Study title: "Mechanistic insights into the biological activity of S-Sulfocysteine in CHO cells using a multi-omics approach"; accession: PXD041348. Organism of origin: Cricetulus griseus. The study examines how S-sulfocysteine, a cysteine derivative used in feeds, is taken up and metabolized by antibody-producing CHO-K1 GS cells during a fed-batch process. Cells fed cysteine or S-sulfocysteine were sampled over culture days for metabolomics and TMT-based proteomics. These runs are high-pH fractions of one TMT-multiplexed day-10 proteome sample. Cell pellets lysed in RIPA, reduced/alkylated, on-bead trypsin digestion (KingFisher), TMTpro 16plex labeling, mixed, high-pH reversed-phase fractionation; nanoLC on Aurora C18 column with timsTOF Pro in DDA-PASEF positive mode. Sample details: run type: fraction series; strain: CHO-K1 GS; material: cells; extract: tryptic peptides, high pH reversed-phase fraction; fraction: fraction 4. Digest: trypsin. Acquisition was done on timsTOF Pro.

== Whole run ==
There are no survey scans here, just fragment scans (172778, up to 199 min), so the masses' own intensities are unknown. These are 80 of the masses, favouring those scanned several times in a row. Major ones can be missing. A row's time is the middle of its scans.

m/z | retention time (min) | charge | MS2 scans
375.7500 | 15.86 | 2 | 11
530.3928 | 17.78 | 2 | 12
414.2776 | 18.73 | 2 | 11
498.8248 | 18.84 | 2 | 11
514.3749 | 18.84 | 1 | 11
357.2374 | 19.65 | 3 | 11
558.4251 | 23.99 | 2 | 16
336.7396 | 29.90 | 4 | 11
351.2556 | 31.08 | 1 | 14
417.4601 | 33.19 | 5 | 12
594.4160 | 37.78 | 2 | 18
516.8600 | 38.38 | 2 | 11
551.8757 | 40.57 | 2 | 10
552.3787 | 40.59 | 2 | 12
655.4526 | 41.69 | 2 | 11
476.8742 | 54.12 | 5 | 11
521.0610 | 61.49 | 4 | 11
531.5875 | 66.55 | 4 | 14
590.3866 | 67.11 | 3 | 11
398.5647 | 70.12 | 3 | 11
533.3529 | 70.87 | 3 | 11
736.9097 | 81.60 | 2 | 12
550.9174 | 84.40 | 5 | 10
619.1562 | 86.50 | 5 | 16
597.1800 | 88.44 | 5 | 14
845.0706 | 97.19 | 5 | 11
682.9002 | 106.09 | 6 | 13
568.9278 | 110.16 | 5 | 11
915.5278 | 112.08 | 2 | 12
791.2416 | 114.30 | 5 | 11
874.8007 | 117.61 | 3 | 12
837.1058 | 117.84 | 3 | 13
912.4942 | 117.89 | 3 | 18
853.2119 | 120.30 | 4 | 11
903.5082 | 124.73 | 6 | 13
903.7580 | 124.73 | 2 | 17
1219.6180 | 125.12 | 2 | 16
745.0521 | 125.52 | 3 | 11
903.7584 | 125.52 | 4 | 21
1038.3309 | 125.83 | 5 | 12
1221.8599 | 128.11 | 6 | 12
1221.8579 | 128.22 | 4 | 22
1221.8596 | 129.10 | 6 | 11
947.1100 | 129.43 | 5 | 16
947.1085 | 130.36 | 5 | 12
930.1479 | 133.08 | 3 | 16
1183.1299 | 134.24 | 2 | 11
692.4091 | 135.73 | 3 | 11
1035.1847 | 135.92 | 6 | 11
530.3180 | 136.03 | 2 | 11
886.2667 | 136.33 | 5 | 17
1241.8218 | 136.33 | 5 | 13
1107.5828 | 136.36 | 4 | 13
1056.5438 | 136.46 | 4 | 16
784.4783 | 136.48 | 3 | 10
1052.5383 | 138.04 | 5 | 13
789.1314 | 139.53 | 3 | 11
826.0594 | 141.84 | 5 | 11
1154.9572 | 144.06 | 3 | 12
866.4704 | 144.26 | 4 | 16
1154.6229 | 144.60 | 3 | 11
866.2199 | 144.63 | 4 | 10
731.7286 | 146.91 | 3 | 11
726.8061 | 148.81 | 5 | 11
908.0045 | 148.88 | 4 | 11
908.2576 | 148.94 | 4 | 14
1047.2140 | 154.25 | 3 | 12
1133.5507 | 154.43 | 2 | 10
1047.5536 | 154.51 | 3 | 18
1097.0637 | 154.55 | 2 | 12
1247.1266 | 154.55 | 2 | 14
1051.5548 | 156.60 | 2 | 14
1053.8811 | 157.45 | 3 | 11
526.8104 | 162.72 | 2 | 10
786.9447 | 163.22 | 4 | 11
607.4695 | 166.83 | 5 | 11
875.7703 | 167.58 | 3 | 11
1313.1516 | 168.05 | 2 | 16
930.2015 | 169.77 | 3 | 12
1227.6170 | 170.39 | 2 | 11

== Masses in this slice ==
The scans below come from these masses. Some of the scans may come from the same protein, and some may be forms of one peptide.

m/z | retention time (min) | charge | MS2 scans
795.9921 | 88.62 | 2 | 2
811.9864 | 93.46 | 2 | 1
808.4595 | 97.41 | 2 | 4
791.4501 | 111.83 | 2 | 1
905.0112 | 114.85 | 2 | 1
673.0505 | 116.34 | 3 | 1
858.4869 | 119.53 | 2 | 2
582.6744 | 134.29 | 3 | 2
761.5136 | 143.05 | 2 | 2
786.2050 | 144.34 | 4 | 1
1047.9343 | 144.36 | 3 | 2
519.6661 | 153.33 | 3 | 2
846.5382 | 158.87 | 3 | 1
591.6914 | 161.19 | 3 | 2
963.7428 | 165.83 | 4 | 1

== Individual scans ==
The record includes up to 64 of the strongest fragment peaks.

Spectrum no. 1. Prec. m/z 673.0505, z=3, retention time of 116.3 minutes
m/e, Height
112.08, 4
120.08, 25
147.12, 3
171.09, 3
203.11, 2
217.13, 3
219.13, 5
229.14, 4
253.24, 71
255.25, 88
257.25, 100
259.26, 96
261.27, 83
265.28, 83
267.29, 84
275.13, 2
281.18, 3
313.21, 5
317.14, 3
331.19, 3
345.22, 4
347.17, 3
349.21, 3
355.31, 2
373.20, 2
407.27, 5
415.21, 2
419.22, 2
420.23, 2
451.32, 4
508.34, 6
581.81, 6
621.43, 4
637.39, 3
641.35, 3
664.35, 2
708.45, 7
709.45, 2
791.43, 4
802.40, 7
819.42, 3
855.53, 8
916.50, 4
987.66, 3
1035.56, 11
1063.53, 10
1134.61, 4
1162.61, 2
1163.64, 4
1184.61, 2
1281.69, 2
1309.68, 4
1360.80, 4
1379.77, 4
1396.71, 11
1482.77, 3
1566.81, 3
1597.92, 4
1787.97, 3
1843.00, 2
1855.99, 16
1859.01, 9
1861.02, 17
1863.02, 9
Call: (tmtpro)-DRNEPFVFSLGK(tmtpro) (prob. 90%)
Source protein: peptidylprolyl isomerase (H671_1g3255, A0A061II56)
Ions assigned: imm. F at 120.08; b1 at 420.23; y1 at 451.32; y2 at 508.34; b7++ at 581.81; y3 at 621.43; y4 at 708.45; a4 at 791.43; b4-NH3 at 802.40; b4 at 819.42; y5 at 855.53; b5 at 916.50; b6 at 1063.53; a7 at 1134.61; b7 at 1162.61; a8 at 1281.69; b8 at 1309.68; b9 at 1396.71; b11 at 1566.81; y11 at 1597.92

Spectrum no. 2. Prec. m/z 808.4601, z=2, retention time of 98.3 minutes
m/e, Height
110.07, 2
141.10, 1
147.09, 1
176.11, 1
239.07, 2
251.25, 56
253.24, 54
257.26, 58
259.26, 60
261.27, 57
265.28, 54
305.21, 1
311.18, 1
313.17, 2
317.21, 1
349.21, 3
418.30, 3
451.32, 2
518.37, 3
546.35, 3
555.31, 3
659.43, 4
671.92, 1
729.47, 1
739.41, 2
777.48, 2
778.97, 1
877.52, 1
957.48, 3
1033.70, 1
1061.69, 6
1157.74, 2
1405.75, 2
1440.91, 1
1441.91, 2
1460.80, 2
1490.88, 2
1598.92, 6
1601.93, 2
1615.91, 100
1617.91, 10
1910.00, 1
Call: (tmtpro)-LQISMC(cam)QK(tmtpro) (prob. 90%)
Source protein: peptidylprolyl isomerase (H671_1g3255, A0A061II56)
Ions assigned: cleaved tag at 305.21; b1 at 418.30; y1 at 451.32; a2 at 518.37; b2 at 546.35; b3 at 659.43; y3 at 739.41; b5 at 877.52; y5 at 957.48; p at 1615.91

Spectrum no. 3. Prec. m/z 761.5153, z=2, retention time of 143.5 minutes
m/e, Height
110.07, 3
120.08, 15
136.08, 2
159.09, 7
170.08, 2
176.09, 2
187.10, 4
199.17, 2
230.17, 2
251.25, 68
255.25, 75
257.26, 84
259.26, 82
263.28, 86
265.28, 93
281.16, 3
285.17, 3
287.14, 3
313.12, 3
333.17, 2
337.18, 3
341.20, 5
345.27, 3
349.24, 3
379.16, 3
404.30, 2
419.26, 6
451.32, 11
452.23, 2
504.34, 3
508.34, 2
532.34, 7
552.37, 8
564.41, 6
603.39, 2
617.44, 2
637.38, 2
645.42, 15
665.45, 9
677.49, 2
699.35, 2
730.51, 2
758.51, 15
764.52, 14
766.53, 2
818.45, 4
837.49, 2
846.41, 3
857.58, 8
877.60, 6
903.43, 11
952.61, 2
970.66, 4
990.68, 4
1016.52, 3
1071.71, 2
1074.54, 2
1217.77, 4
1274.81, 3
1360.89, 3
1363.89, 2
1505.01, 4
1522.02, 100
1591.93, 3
Call: (tmtpro)-NILIVLTK(tmtpro) (prob. 90%)
Source protein: THO complex subunit 2 (Thoc2, A0A8C2M7L1)
Ions assigned: b1 at 419.26; y1 at 451.32; a2 at 504.34; b2 at 532.34; y2 at 552.37; b3 at 645.42; y3 at 665.45; a4 at 730.51; b4 at 758.51; y4 at 764.52; b5 at 857.58; y5 at 877.60; b6 at 970.66; y6 at 990.68; b7 at 1071.71; p at 1522.02

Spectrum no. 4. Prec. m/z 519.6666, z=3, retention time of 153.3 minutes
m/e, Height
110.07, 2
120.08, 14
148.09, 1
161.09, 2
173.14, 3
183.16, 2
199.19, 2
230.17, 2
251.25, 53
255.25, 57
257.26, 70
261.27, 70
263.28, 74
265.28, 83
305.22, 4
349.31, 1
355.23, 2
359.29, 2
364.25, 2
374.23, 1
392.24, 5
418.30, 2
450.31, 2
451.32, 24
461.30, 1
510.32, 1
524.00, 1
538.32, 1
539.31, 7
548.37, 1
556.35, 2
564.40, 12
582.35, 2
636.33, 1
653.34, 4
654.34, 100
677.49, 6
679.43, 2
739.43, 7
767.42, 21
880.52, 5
Call: (tmtpro)-SFDLLILK(tmtpro) (prob. 99%)
Source protein: THO complex subunit 2 (Thoc2, A0A8C2M7L1)
Ions assigned: imm. F at 120.08; a1 at 364.25; b1 at 392.24; y1 at 451.32; b2 at 539.31; y2 at 564.40; b3-H2O at 636.33; b3 at 654.34; y3 at 677.49; a4 at 739.43; b4 at 767.42

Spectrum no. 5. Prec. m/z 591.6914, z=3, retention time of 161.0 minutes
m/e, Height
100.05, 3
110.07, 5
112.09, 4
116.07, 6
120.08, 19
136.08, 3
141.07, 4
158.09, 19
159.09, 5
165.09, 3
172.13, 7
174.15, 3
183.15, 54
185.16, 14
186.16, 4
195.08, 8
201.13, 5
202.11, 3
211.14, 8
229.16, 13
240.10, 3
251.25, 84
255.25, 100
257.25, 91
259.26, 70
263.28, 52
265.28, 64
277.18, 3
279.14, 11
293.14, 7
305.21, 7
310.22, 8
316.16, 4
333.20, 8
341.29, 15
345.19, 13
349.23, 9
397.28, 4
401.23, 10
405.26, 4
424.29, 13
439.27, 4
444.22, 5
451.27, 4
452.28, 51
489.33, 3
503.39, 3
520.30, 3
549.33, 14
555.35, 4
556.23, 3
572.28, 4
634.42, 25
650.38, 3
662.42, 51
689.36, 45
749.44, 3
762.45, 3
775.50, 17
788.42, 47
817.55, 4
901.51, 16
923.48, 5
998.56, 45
Call: (tmtpro)-FPLIPIVVEQTGR (prob. 99%)
Source protein: ATP-dependent Clp protease proteolytic subunit (Clpp, G3HCK3)
Ions assigned: imm. F at 120.08; y1-NH3 at 158.09; cleaved tag at 305.21; y3-NH3 at 316.16; y6++ at 345.19; a1 at 424.29; y4-NH3 at 444.22; b1 at 452.28; b2 at 549.33; y5-H2O at 572.28; a3 at 634.42; b3 at 662.42; y6 at 689.36; b4 at 775.50; y7 at 788.42; y8 at 901.51; y9 at 998.56

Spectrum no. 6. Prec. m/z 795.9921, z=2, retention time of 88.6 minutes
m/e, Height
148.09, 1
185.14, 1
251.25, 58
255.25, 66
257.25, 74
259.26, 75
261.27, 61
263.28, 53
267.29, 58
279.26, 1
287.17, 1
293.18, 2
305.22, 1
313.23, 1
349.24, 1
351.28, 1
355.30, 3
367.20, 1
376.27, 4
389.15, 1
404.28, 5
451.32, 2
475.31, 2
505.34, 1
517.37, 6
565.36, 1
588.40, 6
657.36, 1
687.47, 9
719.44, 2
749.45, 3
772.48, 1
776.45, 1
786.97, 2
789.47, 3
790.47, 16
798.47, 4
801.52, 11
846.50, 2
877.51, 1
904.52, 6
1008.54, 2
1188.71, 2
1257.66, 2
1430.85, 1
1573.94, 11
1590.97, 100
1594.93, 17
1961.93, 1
Call: (tmtpro)-VLAVNPQNK(tmtpro) (prob. 90%)
Source protein: peptidylprolyl isomerase (H671_1g3255, A0A061II56)
Ions assigned: b1 at 404.28; y1 at 451.32; b2 at 517.37; y2 at 565.36; b3 at 588.40; b4 at 687.47; y4 at 790.47; b5 at 801.52; y5 at 904.52; p at 1590.97

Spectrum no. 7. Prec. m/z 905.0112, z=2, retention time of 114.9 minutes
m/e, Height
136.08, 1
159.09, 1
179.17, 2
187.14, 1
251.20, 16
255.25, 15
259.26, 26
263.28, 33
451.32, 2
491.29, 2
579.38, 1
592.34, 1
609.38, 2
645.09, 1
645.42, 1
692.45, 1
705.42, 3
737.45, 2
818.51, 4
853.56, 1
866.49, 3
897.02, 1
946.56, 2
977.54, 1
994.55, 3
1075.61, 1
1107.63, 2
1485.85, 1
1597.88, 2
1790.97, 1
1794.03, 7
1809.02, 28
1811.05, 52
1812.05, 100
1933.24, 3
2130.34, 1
Call: (tmtpro)-YMQAVIQYGK(tmtpro) (prob. 60%); (tmtpro)-MVGIDAAIANAFRR (prob. 10%); anything else (prob. 30%)
The fragments do not clearly separate these candidates.
Source protein: peptidylprolyl isomerase (H671_1g3255, A0A061II56), if the peptide is right
Ions assigned (best match): imm. Y at 136.08; y1 at 451.32; p at 1809.02

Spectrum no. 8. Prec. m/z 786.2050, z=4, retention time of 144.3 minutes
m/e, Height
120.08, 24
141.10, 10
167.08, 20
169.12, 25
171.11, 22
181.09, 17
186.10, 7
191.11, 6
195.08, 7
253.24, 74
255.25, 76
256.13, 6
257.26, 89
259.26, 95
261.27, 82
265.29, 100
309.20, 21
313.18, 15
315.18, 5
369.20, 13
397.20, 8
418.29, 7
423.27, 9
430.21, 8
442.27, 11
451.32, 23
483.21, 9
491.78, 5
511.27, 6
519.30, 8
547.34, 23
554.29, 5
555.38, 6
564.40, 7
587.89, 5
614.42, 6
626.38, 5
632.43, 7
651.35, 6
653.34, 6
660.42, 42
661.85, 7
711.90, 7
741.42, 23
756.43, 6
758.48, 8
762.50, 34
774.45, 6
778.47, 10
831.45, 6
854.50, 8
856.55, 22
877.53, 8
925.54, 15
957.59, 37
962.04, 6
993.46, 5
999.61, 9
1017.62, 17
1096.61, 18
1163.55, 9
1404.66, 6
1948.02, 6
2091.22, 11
Call: (tmtpro)-IEIPVTPTSQSVPSSPSIPGTPTLK(tmtpro) (prob. 90%)
Source protein: mRNA (2'-O-methyladenosine-N(6)-)-methyltransferase (Pcif1, G3H8V3)
Ions assigned: b1 at 418.29; y1 at 451.32; b2 at 547.34; y2 at 564.40; a3 at 632.43; b3 at 660.42; y4 at 762.50; b5 at 856.55; b6 at 957.59; y7-H2O at 999.61; y7 at 1017.62

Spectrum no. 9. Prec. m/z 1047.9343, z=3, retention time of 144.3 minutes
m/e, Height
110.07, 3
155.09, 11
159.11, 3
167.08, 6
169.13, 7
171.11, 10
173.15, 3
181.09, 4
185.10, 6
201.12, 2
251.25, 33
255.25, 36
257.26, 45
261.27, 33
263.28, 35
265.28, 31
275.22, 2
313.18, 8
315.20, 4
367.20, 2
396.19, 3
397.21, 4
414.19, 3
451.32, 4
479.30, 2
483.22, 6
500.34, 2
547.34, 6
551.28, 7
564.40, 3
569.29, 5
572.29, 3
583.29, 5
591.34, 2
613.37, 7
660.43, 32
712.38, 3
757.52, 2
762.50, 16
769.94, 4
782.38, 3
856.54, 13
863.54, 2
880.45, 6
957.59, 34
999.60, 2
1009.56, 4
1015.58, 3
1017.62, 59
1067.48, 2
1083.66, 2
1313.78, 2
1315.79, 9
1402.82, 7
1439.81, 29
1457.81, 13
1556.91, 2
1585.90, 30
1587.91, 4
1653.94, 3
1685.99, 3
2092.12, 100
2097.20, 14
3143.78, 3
Same neutral mass as scan 8, in a different charge state and at about the same time. The peaks in common include that scan's b2, b3, b5, b6, y1, y2, y4 and y7.
Call: (tmtpro)-IEIPVTPTSQSVPSSPSIPGTPTLK(tmtpro) (prob. 99%)
Source protein: mRNA (2'-O-methyladenosine-N(6)-)-methyltransferase (Pcif1, G3H8V3)
Ions assigned: y1 at 451.32; b2 at 547.34; y2 at 564.40; PSSPSI internal at 569.29; b3 at 660.43; y4 at 762.50; b5 at 856.54; y5 at 863.54; b6 at 957.59; y7-H2O at 999.60; y7 at 1017.62; b11-H2O at 1439.81; b11 at 1457.81; b12 at 1556.91; y13 at 1585.90; b13 at 1653.94

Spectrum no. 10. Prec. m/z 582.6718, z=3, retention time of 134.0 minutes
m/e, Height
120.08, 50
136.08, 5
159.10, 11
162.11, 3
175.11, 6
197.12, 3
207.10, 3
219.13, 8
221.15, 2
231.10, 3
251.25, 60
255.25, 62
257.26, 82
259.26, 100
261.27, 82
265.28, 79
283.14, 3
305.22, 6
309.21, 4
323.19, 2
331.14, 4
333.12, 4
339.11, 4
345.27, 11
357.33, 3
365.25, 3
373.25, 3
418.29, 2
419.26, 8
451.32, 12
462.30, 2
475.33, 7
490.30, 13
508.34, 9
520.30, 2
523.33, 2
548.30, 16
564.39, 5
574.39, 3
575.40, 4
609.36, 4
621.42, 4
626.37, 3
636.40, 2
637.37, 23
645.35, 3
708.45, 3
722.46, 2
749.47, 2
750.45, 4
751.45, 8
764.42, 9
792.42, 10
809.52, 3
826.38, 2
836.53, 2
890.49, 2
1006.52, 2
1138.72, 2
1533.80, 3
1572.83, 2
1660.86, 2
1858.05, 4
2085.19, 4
Compared with scan 1, this peptide measures about 271.14 Da lighter. The peaks in common include that scan's y1, y2, y3 and y4. Shifted by that mass: that scan's b4 to 548.30 (b2 here), b5 to 645.35 (b3 here).
Call: (tmtpro)-NEPFVFSLGK(tmtpro) (prob. 90%)
Source protein: peptidylprolyl isomerase (H671_1g3255, A0A061II56)
Ions assigned: imm. F at 120.08; b1 at 419.26; y1 at 451.32; y2 at 508.34; a2 at 520.30; b2 at 548.30; y3 at 621.42; b3 at 645.35; y4 at 708.45; a4 at 764.42; b4 at 792.42

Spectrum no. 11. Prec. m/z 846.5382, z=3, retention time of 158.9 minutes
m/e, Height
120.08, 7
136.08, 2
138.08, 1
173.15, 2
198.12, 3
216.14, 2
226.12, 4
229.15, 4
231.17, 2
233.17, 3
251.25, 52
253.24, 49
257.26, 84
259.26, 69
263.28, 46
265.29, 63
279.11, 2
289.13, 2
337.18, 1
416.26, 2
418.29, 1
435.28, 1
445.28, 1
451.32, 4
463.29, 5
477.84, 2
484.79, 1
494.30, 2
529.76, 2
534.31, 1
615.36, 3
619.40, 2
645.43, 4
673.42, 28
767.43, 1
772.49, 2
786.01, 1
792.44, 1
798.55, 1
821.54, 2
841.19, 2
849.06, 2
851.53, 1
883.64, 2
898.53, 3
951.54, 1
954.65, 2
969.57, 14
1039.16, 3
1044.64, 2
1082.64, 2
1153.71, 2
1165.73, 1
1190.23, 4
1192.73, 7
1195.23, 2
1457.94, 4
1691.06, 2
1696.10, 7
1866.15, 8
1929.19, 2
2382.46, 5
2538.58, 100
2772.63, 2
Call: none found

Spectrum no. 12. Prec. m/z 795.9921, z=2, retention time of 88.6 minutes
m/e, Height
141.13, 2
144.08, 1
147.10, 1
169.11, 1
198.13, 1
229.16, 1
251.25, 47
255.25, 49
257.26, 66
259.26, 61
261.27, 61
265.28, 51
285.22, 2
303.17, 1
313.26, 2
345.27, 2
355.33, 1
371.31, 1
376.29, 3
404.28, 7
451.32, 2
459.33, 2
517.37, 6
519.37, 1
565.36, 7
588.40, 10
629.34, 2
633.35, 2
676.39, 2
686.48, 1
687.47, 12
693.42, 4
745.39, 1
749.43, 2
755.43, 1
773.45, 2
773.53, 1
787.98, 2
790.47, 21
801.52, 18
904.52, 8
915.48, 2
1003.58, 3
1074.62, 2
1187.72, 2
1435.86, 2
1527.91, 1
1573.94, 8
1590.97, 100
Same precursor as scan 6 and at about the same time. The peaks in common include that scan's b2, b3, b4, b5, y1, y2, y4 and y5.
Call: (tmtpro)-VLAVNPQNK(tmtpro) (prob. 99%)
Source protein: peptidylprolyl isomerase (H671_1g3255, A0A061II56)
Ions assigned: a1 at 376.29; b1 at 404.28; y1 at 451.32; b2 at 517.37; y2 at 565.36; b3 at 588.40; y3-NH3 at 676.39; b4 at 687.47; y3 at 693.42; y4-NH3 at 773.45; y4 at 790.47; b5 at 801.52; y5 at 904.52; y6 at 1003.58; y7 at 1074.62; y8 at 1187.72; p at 1590.97

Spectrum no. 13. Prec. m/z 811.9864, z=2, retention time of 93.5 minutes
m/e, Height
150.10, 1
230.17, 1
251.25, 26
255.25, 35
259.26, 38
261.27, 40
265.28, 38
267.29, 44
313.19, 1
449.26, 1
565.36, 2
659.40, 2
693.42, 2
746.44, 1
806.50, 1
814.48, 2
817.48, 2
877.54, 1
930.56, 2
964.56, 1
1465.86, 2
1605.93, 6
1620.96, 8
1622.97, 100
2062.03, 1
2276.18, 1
Call: (tmtpro)-GSPISALQNK(tmtpro) (prob. 90%)
Source protein: THO complex subunit 2 (Thoc2, A0A8C2M7L1)
Ions assigned: b2 at 449.26; y2 at 565.36; b4 at 659.40; y3 at 693.42; b5 at 746.44; y4 at 806.50; b6 at 817.48; y5 at 877.54; b7 at 930.56; y6 at 964.56; p at 1622.97

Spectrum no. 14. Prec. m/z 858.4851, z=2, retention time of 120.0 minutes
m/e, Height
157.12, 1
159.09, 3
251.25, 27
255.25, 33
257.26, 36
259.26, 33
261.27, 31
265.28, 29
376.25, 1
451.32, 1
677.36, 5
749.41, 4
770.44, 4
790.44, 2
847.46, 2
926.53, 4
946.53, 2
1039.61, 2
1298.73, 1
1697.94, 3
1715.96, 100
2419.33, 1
Call: (tmtpro)-AWDIGVSTMK(tmtpro) (prob. 90%)
Source protein: peptidylprolyl isomerase (H671_1g3255, A0A061II56)
Ions assigned: imm. W at 159.09; b1 at 376.25; y1 at 451.32; b3 at 677.36; y4 at 770.44; b4 at 790.44; b5 at 847.46; y6 at 926.53; b6 at 946.53; y7 at 1039.61; p at 1715.96

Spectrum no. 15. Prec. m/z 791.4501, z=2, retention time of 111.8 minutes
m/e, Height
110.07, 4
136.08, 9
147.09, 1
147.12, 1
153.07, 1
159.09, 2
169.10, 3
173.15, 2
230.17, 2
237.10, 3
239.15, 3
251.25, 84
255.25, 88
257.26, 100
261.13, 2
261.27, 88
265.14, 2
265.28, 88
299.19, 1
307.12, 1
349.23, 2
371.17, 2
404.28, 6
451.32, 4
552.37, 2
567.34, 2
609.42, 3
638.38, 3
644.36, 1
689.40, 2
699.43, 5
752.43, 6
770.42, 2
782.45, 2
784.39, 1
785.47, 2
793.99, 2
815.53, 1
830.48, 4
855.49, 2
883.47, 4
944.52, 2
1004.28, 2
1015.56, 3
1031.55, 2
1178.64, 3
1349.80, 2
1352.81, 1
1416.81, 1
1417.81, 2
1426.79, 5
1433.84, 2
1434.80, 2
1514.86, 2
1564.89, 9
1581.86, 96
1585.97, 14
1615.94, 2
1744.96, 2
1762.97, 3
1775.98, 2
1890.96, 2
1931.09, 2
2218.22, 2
Call: (tmtpro)-VYANMFTK(tmtpro) (prob. 90%)
Source protein: peptidylprolyl isomerase (H671_1g3255, A0A061II56)
Ions assigned: imm. Y at 136.08; b1 at 404.28; y1 at 451.32; y2 at 552.37; b2 at 567.34; b3 at 638.38; y3 at 699.43; b4 at 752.43; p-H2O++ at 782.45; y4 at 830.48; b5 at 883.47; y5 at 944.52; y6 at 1015.56

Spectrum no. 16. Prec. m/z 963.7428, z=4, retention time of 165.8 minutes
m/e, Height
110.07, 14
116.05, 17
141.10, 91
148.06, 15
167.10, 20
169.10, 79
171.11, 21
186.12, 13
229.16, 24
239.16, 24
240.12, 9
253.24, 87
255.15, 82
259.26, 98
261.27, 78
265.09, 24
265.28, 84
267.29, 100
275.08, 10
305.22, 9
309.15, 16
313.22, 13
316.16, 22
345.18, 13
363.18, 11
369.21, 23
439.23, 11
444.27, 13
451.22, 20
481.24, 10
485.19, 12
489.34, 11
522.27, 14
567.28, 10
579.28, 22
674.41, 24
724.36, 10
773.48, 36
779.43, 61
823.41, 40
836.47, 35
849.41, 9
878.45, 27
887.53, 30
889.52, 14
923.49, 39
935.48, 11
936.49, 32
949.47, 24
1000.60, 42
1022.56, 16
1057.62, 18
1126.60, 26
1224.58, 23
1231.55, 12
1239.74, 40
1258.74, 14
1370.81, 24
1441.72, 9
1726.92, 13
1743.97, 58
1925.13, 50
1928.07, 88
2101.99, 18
Call: (tmtpro)-NC(cam)PFLQC(cam)VDFSTTQVSDSGVVALVSGPC(cam)AK(tmtpro) (prob. 90%)
Source protein: Protein AMN1 homolog (Amn1, A0A9J7GHJ1)
Ions assigned: b2 at 579.28; b4 at 823.41; y5 at 836.47; y6 at 923.49; b5 at 936.49; y7 at 1022.56; b7 at 1224.58; b15 at 2101.99

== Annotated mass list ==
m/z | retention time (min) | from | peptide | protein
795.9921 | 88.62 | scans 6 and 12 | (tmtpro)-VLAVNPQNK(tmtpro) | peptidylprolyl isomerase (A0A061II56)
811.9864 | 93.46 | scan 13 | (tmtpro)-GSPISALQNK(tmtpro) | Thoc2
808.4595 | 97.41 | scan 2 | (tmtpro)-LQISMC(cam)QK(tmtpro) | peptidylprolyl isomerase (A0A061II56)
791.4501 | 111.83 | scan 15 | (tmtpro)-VYANMFTK(tmtpro) | peptidylprolyl isomerase (A0A061II56)
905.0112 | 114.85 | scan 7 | (tmtpro)-YMQAVIQYGK(tmtpro) (uncertain) | peptidylprolyl isomerase (A0A061II56), if the peptide is right
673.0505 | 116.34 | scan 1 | (tmtpro)-DRNEPFVFSLGK(tmtpro) | peptidylprolyl isomerase (A0A061II56)
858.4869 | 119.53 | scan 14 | (tmtpro)-AWDIGVSTMK(tmtpro) | peptidylprolyl isomerase (A0A061II56)
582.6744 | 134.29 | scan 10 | (tmtpro)-NEPFVFSLGK(tmtpro) | peptidylprolyl isomerase (A0A061II56)
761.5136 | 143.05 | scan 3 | (tmtpro)-NILIVLTK(tmtpro) | Thoc2
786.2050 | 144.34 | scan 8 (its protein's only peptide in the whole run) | (tmtpro)-IEIPVTPTSQSVPSSPSIPGTPTLK(tmtpro) | Pcif1 (rests on one peptide)
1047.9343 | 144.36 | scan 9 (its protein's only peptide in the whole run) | (tmtpro)-IEIPVTPTSQSVPSSPSIPGTPTLK(tmtpro) | Pcif1 (rests on one peptide)
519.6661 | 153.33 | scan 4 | (tmtpro)-SFDLLILK(tmtpro) | Thoc2
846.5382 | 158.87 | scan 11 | unknown | -
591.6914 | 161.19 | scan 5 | (tmtpro)-FPLIPIVVEQTGR | Clpp
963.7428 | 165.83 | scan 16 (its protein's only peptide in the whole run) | (tmtpro)-NC(cam)PFLQC(cam)VDFSTTQVSDSGVVALVSGPC(cam)AK(tmtpro) | Amn1 (rests on one peptide)

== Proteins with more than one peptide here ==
- Scans 1, 2, 6, 10, 12, 14 and 15: 6 peptides of peptidylprolyl isomerase (H671_1g3255, A0A061II56). These scans cover residues 72-83, 89-98, 402-410, 414-421 and 433-440 of its 1017 residues. Scan 7 may belong here too.
- Scans 3, 4 and 13: 3 peptides of THO complex subunit 2 (Thoc2, A0A8C2M7L1). These scans cover residues 406-415, 673-680 and 1122-1129 of its 1620 residues.